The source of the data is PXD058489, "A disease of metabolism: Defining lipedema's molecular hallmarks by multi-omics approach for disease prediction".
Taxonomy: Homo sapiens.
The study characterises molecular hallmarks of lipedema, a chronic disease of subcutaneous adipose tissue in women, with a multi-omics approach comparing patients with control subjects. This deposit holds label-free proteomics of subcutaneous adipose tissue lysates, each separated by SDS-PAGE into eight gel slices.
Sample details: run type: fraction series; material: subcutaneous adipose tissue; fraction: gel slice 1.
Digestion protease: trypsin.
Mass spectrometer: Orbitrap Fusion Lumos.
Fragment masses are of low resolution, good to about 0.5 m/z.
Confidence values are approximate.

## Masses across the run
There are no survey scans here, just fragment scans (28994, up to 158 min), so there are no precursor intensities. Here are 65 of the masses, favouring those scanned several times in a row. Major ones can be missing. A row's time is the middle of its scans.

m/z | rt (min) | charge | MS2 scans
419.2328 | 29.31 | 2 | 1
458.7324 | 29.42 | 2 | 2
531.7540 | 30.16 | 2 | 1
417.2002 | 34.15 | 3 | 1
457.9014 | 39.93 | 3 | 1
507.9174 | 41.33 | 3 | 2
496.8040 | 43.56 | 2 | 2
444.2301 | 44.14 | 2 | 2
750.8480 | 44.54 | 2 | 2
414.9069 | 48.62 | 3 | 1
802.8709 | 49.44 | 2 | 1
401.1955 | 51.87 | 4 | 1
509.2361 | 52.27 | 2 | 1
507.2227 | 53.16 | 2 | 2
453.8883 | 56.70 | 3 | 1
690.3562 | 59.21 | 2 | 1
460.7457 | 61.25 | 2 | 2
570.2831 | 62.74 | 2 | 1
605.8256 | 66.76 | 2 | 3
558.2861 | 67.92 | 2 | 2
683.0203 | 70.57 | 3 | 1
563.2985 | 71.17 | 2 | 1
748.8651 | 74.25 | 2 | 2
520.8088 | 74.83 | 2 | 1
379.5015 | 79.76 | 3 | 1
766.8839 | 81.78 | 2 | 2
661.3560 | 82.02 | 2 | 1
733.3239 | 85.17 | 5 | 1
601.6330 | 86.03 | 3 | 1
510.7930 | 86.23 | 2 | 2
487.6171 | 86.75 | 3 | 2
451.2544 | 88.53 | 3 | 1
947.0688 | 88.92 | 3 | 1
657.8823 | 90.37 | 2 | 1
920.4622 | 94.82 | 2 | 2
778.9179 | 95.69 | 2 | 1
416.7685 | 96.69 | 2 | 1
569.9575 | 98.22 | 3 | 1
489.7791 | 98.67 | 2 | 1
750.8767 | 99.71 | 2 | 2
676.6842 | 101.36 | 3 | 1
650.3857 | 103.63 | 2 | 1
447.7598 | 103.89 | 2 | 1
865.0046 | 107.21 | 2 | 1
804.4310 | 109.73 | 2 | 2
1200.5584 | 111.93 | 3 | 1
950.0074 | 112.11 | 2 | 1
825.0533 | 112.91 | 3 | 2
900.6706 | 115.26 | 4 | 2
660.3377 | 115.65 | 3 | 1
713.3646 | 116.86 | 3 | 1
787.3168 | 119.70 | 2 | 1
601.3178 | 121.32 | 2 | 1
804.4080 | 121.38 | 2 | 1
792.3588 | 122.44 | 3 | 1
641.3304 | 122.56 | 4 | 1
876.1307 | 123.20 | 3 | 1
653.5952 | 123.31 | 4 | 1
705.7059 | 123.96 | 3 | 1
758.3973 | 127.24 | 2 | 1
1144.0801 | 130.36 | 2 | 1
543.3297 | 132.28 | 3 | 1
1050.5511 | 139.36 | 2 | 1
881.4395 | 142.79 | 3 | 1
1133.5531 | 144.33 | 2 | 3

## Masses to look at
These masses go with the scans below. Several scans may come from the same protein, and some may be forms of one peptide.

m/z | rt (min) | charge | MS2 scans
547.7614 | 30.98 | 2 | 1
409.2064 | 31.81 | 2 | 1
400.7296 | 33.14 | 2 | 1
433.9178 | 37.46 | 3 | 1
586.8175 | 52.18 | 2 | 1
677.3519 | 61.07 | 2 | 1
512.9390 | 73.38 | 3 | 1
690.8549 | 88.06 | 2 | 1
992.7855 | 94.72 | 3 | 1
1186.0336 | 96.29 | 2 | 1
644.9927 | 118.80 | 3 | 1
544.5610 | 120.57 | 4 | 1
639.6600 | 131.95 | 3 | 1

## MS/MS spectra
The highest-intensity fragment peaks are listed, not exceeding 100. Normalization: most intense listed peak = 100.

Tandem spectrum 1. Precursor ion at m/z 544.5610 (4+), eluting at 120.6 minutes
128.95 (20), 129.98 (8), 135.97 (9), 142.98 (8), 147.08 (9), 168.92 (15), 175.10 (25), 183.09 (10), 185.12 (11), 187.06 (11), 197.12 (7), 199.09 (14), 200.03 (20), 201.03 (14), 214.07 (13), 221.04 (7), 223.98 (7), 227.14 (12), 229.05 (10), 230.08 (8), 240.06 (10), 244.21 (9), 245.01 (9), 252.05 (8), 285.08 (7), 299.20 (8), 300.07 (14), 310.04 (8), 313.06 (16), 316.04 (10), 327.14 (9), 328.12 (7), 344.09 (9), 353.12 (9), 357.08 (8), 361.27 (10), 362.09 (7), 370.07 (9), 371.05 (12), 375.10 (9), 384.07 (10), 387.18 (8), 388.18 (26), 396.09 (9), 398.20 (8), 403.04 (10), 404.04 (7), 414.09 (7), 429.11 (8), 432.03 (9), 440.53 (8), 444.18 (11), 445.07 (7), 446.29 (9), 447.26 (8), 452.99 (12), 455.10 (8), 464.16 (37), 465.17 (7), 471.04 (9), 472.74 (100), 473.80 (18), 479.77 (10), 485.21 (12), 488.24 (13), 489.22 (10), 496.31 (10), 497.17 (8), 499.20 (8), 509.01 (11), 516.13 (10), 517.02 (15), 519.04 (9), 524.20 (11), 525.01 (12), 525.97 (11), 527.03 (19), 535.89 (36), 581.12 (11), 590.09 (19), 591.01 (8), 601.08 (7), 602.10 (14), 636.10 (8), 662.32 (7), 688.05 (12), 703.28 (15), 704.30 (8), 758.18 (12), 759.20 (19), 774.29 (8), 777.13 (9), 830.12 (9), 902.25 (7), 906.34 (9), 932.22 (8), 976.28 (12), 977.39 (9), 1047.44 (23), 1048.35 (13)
Proposed sequence: TKFVGGIAQIIAAQEEMLKK
Confidence: 0.99
Close rivals: nothing close
From: Talin-2 (TLN2, Q9Y4G6)
Peak labels:
m/z 147.08: y1 +K
m/z 388.18: y3 +LK
m/z 519.04: y4 +M
m/z 777.13: y6 +EE
m/z 976.28: y8 +AQ
m/z 1047.44: y9 +A
m/z 590.09: b6
m/z 703.28: b7 +I
m/z 774.29: b8 +A
m/z 902.25: b9 +Q
m/z 636.10: b13^2+
m/z 591.01: b6 iso1
m/z 704.30: b7 iso1
m/z 977.39: y8 iso1
m/z 1048.35: y9 iso1

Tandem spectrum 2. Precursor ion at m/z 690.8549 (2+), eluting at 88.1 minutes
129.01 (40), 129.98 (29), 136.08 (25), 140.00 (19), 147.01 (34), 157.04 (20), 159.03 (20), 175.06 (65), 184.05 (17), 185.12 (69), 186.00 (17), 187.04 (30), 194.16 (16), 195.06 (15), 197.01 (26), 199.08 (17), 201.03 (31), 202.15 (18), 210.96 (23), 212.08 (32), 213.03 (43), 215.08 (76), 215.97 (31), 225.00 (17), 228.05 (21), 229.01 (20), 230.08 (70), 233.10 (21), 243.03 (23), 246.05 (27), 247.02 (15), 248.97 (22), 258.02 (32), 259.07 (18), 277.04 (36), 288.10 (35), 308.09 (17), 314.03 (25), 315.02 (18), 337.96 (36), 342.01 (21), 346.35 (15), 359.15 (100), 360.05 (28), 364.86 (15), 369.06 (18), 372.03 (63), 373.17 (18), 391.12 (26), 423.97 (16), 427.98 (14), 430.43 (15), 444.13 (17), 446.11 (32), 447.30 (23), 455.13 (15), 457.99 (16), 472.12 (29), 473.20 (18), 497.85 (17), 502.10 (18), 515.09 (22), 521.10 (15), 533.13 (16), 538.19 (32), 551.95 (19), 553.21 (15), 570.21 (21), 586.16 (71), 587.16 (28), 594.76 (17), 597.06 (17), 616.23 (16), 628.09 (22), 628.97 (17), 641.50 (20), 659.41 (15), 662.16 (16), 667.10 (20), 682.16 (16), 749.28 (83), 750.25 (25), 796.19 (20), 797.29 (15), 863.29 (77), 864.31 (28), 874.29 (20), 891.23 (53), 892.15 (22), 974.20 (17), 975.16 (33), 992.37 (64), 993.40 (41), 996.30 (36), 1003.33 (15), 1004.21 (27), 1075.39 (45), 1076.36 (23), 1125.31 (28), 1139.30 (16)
Proposed sequence: QTFIDNTDSIVK
Confidence: 0.99
Close rivals: nothing close
From: Ras GTPase-activating-like protein IQGAP2 (IQGAP2, Q13576)
Peak labels:
m/z 147.01: y1 +K
m/z 246.05: y2 +V
m/z 359.15: y3 +I
m/z 446.11: y4 +S
m/z 662.16: y6 +TD
m/z 891.23: y8 +DN
m/z 230.08: b2 +QT
m/z 129.01: y1-18
m/z 228.05: y2-18
m/z 212.08: b2-18
m/z 213.03: b2-17
m/z 472.12: b4-18
m/z 892.15: y8 iso1

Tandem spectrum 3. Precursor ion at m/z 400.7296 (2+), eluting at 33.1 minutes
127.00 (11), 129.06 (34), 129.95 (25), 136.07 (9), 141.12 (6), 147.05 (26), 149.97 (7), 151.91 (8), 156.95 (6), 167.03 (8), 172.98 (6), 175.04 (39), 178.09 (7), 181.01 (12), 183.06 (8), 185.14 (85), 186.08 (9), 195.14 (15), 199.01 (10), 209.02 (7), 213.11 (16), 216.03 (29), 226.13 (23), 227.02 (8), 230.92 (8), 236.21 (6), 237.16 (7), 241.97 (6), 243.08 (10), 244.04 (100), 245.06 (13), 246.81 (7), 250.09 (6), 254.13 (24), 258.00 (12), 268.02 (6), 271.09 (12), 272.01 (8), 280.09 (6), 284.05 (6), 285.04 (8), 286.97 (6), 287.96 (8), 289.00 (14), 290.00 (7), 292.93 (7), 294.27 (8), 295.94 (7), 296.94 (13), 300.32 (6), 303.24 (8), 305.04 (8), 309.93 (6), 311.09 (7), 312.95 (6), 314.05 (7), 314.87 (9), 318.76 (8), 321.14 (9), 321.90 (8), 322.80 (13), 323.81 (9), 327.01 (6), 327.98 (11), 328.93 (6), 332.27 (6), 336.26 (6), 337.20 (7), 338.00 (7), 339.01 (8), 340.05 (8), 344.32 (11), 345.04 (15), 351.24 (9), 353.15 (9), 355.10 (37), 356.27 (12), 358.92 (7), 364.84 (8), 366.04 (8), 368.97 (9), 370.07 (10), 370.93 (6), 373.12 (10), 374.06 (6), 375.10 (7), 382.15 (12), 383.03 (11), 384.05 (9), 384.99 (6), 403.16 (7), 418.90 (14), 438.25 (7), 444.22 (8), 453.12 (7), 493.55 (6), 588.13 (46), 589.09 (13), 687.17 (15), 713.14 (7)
Proposed sequence: DKALEPK
Confidence: 0.50
Close rivals: LVSQEPK (prob. 0.20)
Peak labels for the first candidate:
m/z 147.05: y1 +K
m/z 373.12: y3 +EP
m/z 129.06: y1-18
m/z 355.10: y3-18
m/z 296.94: b3-18
m/z 216.03: a2
m/z 226.13: b2-18 or y2-18
m/z 244.04: y2 or b2
m/z 356.27: y3-18 iso1

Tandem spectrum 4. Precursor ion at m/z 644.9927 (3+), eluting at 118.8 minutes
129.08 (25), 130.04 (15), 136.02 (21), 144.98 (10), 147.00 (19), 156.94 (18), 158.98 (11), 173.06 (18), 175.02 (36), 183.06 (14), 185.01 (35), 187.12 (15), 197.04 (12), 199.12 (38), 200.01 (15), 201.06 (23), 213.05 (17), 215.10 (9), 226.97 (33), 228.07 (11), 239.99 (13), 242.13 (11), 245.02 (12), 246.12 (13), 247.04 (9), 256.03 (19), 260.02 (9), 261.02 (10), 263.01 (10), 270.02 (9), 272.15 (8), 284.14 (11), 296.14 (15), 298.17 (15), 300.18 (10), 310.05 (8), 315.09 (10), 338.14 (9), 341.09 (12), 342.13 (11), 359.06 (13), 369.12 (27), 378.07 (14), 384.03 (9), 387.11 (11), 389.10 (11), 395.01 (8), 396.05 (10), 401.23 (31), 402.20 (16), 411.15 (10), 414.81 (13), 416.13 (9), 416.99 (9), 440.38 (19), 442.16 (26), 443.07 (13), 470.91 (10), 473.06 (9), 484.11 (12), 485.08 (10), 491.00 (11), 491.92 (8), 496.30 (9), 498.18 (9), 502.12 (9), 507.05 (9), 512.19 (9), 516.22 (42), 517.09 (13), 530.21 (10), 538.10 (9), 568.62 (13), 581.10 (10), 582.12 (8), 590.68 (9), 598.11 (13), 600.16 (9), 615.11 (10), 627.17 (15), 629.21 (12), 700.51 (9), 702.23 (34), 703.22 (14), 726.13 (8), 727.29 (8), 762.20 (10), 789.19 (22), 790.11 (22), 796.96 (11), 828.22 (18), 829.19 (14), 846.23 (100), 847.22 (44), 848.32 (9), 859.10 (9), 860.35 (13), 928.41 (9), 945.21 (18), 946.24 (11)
Proposed sequence: LLAALM[+15.9949]DDEVGSGEDLLR
Confidence: 0.99
Close rivals: nothing close
From: Talin-2 (TLN2, Q9Y4G6)
Peak labels:
m/z 175.02: y1 +R
m/z 401.23: y3 +LL
m/z 516.22: y4 +D
m/z 702.23: y6 +GE
m/z 789.19: y7 +S
m/z 846.23: y8 +G
m/z 226.97: b2 +LL
m/z 298.17: b3 +A
m/z 369.12: b4 +A
m/z 185.01: b4^2+
m/z 629.21: b6 +LM[+15.9949]
m/z 199.12: a2
m/z 270.02: a3 or y2-18
m/z 517.09: y4 iso1
m/z 703.22: y6 iso1
m/z 847.22: y8 iso1

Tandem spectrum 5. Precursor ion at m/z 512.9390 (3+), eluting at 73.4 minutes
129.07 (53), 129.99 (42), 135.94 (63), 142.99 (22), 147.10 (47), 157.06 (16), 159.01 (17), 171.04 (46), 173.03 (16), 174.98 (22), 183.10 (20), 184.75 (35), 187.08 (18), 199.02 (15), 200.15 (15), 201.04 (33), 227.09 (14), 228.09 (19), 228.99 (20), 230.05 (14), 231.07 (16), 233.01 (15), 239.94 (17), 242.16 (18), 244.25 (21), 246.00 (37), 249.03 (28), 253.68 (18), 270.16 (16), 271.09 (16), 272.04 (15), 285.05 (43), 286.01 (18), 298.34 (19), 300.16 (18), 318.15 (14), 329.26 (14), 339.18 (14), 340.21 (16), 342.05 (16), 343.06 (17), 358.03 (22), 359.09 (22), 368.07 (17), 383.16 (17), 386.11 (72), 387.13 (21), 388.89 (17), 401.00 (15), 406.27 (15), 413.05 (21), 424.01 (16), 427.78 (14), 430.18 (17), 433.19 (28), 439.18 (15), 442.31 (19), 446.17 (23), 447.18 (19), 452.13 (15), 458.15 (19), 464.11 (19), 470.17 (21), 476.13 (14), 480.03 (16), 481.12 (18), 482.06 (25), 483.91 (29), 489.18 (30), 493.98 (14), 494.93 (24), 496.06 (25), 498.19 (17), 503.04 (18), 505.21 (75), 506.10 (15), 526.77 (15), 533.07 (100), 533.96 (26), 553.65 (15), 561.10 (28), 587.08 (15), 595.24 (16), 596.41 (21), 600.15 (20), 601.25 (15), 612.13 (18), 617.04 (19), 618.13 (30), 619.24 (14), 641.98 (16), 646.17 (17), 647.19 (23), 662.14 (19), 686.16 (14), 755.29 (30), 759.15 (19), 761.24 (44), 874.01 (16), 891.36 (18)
Against scan 2, this peptide measures about 156.10 Da heavier. The peaks in common include that scan's y1, y2, y3, y4 and y8. Shifted by that mass: scan 2's b2 to 386.11 (b3 here).
Proposed sequence: RQTFIDNTDSIVK
Confidence: 0.99
Close rivals: nothing close
From: Ras GTPase-activating-like protein IQGAP2 (IQGAP2, Q13576)
Peak labels:
m/z 147.10: y1 +K
m/z 246.00: y2 +V
m/z 359.09: y3 +I
m/z 446.17: y4 +S
m/z 891.36: y8
m/z 285.05: b2 +RQ
m/z 386.11: b3 +T
m/z 533.07: b4 +F
m/z 761.24: b6 +ID
m/z 228.09: y2-18
m/z 228.99: y2-17
m/z 368.07: b3-18
m/z 505.21: a4
m/z 129.07: a1 or y1-18
m/z 646.17: b5 or b11^2+
m/z 387.13: b3 iso1
m/z 533.96: b4 iso1

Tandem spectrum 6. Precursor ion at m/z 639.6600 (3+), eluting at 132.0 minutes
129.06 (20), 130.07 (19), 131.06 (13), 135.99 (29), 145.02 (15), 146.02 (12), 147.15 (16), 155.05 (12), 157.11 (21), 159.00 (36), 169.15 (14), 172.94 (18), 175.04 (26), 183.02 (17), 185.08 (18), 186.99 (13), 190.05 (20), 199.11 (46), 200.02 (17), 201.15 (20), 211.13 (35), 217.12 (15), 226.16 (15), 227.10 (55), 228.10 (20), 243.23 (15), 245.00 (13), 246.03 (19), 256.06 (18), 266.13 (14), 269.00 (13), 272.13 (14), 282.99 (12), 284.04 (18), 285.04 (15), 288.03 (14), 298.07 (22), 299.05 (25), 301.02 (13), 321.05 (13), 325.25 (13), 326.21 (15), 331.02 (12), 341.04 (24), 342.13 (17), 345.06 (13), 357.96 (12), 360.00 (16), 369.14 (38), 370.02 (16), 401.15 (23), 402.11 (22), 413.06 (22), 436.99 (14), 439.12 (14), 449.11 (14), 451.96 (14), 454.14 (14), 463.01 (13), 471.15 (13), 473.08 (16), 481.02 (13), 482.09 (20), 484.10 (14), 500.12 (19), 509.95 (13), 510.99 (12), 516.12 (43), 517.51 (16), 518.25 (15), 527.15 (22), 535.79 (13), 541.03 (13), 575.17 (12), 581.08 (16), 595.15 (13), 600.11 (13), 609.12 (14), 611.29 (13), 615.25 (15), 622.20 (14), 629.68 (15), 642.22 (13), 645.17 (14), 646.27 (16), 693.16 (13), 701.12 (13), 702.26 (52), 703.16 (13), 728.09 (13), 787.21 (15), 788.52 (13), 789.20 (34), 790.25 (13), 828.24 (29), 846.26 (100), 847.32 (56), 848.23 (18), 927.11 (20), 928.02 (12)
Compared with scan 4, the neutral mass is about 16.00 Da lighter. Shared peaks include that scan's b3, b4, y1, y3, y4, y6, y7 and y8.
Proposed sequence: LLAALMDDEVGSGEDLLR
Confidence: 0.99
Close rivals: nothing close
From: Talin-2 (TLN2, Q9Y4G6)
Peak labels:
m/z 175.04: y1 +R
m/z 288.03: y2 +L
m/z 401.15: y3 +L
m/z 516.12: y4 +D
m/z 645.17: y5 +E
m/z 702.26: y6 +G
m/z 789.20: y7 +S
m/z 846.26: y8 +G
m/z 473.08: y9^2+ +V
m/z 227.10: b2 +LL
m/z 298.07: b3 +A
m/z 369.14: b4 +A
m/z 199.11: a2
m/z 595.15: y11^2+ or b6-18
m/z 703.16: y6 iso1
m/z 790.25: y7 iso1
m/z 847.32: y8 iso1

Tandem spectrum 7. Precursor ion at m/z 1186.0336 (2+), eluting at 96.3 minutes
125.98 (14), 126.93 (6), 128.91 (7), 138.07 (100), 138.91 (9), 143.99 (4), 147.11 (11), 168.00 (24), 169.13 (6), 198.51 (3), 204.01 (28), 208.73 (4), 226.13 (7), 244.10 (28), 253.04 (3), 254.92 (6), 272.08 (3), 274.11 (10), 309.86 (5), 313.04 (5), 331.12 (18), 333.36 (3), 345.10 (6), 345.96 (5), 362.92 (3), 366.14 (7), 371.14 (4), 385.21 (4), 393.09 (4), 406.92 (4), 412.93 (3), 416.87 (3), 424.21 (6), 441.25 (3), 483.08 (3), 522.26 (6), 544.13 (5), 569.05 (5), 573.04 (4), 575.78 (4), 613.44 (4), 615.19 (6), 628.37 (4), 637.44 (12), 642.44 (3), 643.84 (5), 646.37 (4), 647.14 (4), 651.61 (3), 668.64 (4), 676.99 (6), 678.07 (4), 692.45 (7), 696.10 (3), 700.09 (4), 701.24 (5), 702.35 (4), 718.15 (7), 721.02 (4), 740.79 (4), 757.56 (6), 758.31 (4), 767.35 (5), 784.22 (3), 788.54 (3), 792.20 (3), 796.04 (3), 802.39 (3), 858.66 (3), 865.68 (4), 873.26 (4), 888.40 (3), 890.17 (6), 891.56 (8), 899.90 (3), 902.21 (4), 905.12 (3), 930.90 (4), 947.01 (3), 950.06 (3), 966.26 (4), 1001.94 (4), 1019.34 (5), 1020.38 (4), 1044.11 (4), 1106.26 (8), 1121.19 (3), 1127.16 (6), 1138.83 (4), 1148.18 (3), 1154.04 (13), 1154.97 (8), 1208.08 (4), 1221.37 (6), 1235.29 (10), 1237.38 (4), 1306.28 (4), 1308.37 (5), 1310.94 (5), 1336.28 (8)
Proposed sequence: DRFGLEGDEESTM[+15.9949]LEESVSPK
Confidence: 0.99
Close rivals: nothing close
From: Talin-2 (TLN2, Q9Y4G6)
Peak labels:
m/z 147.11: y1 +K
m/z 331.12: y3 +SP
m/z 646.37: y6 +ESV
m/z 888.40: y8 +LE
m/z 272.08: b2 +DR
m/z 718.15: b6
m/z 890.17: b8 +GD
m/z 1019.34: b9 +E
m/z 1235.29: b11 +ES
m/z 313.04: y3-18
m/z 254.92: b2-17
m/z 701.24: b6-17
m/z 873.26: b8-17
m/z 244.10: y2 or a2

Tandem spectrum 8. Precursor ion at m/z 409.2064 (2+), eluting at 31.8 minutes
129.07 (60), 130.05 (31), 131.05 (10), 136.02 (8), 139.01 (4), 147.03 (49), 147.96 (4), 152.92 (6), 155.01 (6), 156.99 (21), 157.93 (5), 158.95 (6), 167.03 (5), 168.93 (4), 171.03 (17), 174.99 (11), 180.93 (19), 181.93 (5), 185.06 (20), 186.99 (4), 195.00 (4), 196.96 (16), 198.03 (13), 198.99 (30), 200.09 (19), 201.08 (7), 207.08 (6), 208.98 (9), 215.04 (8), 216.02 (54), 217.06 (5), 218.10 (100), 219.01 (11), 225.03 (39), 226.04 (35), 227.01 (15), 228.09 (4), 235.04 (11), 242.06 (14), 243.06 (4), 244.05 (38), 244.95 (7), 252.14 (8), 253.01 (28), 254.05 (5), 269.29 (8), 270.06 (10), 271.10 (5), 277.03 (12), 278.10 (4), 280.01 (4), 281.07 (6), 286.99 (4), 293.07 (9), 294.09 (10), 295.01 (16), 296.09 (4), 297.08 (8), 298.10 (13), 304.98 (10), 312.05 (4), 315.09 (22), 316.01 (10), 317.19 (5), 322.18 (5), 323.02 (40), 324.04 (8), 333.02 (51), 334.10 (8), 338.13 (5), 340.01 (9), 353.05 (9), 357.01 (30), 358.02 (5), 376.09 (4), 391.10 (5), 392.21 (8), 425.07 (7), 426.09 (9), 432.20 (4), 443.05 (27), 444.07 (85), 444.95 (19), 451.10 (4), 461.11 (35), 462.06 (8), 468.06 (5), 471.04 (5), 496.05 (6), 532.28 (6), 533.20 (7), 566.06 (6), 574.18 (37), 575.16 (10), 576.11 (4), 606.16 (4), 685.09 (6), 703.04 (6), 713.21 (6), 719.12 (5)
Proposed sequence: NELQDAK
Confidence: 0.99
Close rivals: nothing close
From: Talin-2 (TLN2, Q9Y4G6)
Peak labels:
m/z 147.03: y1 +K
m/z 218.10: y2 +A
m/z 333.02: y3 +D
m/z 461.11: y4 +Q
m/z 574.18: y5 +L
m/z 244.05: b2 +NE
m/z 357.01: b3 +L
m/z 129.07: y1-18
m/z 315.09: y3-18
m/z 340.01: b3-17
m/z 468.06: b4-17
m/z 216.02: a2
m/z 358.02: b3 iso1
m/z 462.06: y4 iso1
m/z 575.16: y5 iso1

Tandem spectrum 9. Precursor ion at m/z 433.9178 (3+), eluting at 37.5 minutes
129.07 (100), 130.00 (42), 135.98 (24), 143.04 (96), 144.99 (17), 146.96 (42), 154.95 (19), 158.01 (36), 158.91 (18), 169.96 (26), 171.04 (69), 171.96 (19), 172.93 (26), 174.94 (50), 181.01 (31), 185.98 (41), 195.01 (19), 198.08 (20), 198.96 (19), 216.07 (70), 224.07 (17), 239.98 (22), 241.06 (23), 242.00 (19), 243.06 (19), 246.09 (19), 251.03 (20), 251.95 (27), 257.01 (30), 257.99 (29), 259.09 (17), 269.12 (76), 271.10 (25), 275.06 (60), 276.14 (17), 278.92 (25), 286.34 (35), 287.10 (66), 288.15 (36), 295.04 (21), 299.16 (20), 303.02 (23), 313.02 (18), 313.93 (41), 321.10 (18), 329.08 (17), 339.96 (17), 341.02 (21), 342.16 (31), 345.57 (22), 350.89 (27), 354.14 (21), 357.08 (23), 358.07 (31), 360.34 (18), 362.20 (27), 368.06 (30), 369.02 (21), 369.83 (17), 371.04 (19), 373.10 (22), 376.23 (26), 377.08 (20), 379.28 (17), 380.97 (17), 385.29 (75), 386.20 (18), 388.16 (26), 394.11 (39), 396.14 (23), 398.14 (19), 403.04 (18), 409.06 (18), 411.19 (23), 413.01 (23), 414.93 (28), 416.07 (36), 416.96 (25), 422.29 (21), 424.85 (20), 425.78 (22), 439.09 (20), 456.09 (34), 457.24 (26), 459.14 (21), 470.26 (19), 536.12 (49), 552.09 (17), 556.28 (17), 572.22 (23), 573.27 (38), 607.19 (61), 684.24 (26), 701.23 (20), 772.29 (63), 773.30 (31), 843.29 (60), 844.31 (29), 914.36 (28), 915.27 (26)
Proposed sequence: VATNAAAQNAIKK
Confidence: 0.99
Close rivals: nothing close
From: Talin-2 (TLN2, Q9Y4G6)
Peak labels:
m/z 146.96: y1 +K
m/z 275.06: y2 +K
m/z 388.16: y3 +I
m/z 459.14: y4 +A
m/z 573.27: y5 +N
m/z 287.10: y5^2+
m/z 701.23: y6 +Q
m/z 772.29: y7 +A
m/z 843.29: y8 +A
m/z 422.29: y8^2+
m/z 914.36: y9 +A
m/z 171.04: b2 +VA
m/z 368.06: b4-18
m/z 439.09: b5-18
m/z 143.04: a2
m/z 773.30: y7 iso1
m/z 844.31: y8 iso1

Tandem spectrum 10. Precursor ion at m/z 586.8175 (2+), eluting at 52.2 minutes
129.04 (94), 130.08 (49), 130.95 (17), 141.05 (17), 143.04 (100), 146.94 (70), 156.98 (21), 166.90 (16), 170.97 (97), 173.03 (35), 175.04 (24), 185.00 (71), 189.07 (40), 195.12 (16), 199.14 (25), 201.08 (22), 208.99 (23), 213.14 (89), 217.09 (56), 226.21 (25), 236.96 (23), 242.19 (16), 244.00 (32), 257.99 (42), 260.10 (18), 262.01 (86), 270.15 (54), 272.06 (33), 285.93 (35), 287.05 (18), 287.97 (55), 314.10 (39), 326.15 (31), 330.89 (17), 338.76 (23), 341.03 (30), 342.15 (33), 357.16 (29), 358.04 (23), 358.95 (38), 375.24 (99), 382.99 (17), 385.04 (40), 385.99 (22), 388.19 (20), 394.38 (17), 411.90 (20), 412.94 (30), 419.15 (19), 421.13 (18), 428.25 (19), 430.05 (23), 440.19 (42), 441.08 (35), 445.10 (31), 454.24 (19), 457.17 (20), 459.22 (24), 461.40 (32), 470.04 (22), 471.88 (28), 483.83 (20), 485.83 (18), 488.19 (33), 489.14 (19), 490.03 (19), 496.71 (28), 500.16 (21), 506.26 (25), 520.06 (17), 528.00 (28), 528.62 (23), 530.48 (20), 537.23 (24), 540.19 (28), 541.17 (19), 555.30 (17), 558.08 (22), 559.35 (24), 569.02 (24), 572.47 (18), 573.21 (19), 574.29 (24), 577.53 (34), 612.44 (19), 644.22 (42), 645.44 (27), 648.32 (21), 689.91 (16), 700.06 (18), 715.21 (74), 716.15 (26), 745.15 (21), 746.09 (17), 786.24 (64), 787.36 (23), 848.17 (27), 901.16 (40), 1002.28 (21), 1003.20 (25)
Proposed sequence: VATN[+0.9840]AAAQNAIK
Confidence: 0.80
Close rivals: VATNAAAQ[+0.9840]NAIK (prob. 0.10); VATNAAAQN[+0.9840]AIK (prob. 0.05)
From: Talin-2 (TLN2, Q9Y4G6)
Peak labels for the first candidate:
m/z 146.94: y1 +K
m/z 260.10: y2 +I
m/z 445.10: y4 +NA
m/z 573.21: y5 +Q
m/z 644.22: y6 +A
m/z 715.21: y7 +A
m/z 786.24: y8 +A
m/z 1002.28: y10 +TN[+0.9840]
m/z 537.23: y11^2+ +A
m/z 170.97: b2 +VA
m/z 272.06: b3 +T
m/z 143.04: a2
m/z 244.00: a3
m/z 430.05: a5
m/z 577.53: precursor-18^2+
m/z 716.15: y7 iso1
m/z 787.36: y8 iso1

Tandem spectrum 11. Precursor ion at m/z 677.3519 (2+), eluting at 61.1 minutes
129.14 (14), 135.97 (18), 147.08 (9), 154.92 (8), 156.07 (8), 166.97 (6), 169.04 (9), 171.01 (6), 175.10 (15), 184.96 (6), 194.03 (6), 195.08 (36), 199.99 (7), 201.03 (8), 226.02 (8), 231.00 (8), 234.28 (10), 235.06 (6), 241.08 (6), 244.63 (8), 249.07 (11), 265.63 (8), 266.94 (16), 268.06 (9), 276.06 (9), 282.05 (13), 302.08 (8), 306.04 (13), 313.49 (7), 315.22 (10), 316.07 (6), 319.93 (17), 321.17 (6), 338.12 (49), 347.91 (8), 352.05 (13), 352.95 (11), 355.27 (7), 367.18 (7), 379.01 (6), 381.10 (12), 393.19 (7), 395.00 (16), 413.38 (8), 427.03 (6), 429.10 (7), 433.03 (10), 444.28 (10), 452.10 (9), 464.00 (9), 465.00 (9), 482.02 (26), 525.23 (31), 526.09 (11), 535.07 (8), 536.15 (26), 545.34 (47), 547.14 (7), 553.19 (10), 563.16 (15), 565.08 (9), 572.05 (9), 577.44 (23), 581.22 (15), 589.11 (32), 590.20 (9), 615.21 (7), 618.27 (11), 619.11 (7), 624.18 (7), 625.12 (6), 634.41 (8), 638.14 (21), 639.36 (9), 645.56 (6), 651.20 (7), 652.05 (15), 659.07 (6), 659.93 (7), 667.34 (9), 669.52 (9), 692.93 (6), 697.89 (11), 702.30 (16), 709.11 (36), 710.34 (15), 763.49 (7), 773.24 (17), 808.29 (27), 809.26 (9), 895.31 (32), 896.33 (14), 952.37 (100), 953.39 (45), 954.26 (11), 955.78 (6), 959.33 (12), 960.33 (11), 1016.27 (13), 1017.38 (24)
Proposed sequence: AEHGSVALPAVM[+15.9949]R
Confidence: 0.99
Close rivals: nothing close
From: Talin-2 (TLN2, Q9Y4G6)
Peak labels:
m/z 175.10: y1 +R
m/z 589.11: y5
m/z 702.30: y6 +L
m/z 773.24: y7 +A
m/z 959.33: y9 +SV
m/z 1016.27: y10 +G
m/z 577.44: y11^2+ +H
m/z 201.03: b2 +AE
m/z 338.12: b3 +H
m/z 395.00: b4 +G
m/z 482.02: b5 +S
m/z 581.22: b6 +V
m/z 652.05: b7 +A
m/z 319.93: b3-18
m/z 464.00: b5-18
m/z 563.16: b6-18
m/z 624.18: a7
m/z 590.20: y5 iso1

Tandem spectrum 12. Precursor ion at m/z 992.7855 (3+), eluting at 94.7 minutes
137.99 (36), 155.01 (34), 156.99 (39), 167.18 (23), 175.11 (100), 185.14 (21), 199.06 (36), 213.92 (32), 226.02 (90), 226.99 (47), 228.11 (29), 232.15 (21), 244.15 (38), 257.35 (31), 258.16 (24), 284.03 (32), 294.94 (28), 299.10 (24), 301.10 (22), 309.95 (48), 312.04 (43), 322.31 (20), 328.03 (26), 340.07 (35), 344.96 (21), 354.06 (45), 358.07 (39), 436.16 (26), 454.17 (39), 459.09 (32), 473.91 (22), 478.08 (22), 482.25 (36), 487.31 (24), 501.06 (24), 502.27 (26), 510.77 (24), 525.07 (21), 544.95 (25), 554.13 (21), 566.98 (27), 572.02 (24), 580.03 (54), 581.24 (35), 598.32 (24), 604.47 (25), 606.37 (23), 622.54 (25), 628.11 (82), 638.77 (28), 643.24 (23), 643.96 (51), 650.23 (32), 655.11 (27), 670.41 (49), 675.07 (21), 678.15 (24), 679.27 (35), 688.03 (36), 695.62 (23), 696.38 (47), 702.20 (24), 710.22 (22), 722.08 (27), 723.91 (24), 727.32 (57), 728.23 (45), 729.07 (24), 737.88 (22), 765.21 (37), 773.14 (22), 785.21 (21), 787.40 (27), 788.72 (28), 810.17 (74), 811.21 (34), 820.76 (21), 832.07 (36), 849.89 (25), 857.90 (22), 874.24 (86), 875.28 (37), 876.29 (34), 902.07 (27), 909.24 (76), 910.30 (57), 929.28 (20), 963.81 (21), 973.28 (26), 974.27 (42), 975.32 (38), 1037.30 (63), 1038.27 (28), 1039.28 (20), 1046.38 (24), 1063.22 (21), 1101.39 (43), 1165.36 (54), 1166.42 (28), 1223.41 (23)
Proposed sequence: SGSSGPETFNVGSMPSPQQQVM[+15.9949]VGQMHR
Confidence: 0.80
Close rivals: SGSSGPETFNVGSMPSPQQQVMVGQM[+15.9949]HR (prob. 0.10)
From: Talin-2 (TLN2, Q9Y4G6)
Peak labels for the first candidate:
m/z 175.11: y1 +R
m/z 312.04: y2 +H
m/z 628.11: y5 +GQM
m/z 727.32: y6 +V
m/z 874.24: y7 +M[+15.9949]
m/z 973.28: y8 +V
m/z 487.31: y8^2+
m/z 1101.39: y9 +Q
m/z 638.77: y17^3+
m/z 963.81: y27^3+
m/z 232.15: b3 +SGS
m/z 1063.22: b11
m/z 810.17: b17^2+
m/z 294.94: y2-17
m/z 554.13: y4-17
m/z 1046.38: b11-17
m/z 929.28: y16^2+ or b19-18^2+
m/z 875.28: y7 iso1

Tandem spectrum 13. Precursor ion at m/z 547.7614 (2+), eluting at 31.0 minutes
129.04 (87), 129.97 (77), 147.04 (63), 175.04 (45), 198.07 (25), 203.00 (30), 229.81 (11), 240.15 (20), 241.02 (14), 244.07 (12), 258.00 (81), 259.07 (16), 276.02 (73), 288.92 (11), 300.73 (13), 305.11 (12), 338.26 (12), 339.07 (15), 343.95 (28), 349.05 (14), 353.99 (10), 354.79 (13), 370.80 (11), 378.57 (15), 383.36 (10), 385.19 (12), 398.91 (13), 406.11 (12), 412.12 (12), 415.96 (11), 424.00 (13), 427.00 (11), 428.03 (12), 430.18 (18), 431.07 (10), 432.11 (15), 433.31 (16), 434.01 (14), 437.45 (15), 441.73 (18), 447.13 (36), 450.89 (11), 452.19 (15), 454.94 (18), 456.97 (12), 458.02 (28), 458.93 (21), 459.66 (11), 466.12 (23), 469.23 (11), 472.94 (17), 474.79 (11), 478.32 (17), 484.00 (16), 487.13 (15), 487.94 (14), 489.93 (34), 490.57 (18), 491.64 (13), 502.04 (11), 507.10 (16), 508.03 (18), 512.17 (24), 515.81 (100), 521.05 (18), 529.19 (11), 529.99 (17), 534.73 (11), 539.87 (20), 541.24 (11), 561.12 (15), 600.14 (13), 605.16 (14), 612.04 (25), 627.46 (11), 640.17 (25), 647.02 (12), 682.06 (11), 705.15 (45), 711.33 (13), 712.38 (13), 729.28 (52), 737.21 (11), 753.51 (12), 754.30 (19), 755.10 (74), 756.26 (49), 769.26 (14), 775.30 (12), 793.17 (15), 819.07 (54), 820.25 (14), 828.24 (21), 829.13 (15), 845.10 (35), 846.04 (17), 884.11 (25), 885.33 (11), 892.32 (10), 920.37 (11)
Proposed sequence: DSVM[+15.9949]RVDEK
Confidence: 0.99
Close rivals: nothing close
From: Talin-2 (TLN2, Q9Y4G6)
Peak labels:
m/z 147.04: y1 +K
m/z 276.02: y2 +E
m/z 892.32: y7
m/z 447.13: y7^2+
m/z 203.00: b2 +DS
m/z 605.16: b5 +VM[+15.9949]R
m/z 129.04: y1-18
m/z 258.00: y2-18
m/z 775.30: y6-18
m/z 175.04: a2

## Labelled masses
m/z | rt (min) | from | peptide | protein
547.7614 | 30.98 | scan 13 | DSVM[+15.9949]RVDEK | TLN2
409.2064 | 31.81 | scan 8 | NELQDAK | TLN2
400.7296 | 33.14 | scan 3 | DKALEPK (uncertain) | -
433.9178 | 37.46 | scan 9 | VATNAAAQNAIKK | TLN2
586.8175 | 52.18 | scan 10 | VATN[+0.9840]AAAQNAIK (site uncertain) | TLN2
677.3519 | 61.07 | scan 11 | AEHGSVALPAVM[+15.9949]R | TLN2
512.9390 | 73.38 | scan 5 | RQTFIDNTDSIVK | IQGAP2
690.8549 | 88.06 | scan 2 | QTFIDNTDSIVK | IQGAP2
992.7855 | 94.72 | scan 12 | SGSSGPETFNVGSMPSPQQQVM[+15.9949]VGQMHR (site uncertain) | TLN2
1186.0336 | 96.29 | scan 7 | DRFGLEGDEESTM[+15.9949]LEESVSPK | TLN2
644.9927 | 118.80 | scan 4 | LLAALM[+15.9949]DDEVGSGEDLLR | TLN2
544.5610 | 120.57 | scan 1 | TKFVGGIAQIIAAQEEMLKK | TLN2
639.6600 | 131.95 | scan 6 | LLAALMDDEVGSGEDLLR | TLN2

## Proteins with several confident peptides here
- Scans 1, 4, 6, 7, 8, 9, 10, 11, 12 and 13: 9 peptides of Talin-2 (TLN2, Q9Y4G6). These scans cover residues 338-346, 410-430, 445-485, 596-613, 902-914, 1064-1070 and 2492-2511 of its 2542 residues.
- Scans 2 and 5: 2 peptides of Ras GTPase-activating-like protein IQGAP2 (IQGAP2, Q13576). These scans cover residues 714-726 of its 1575 residues.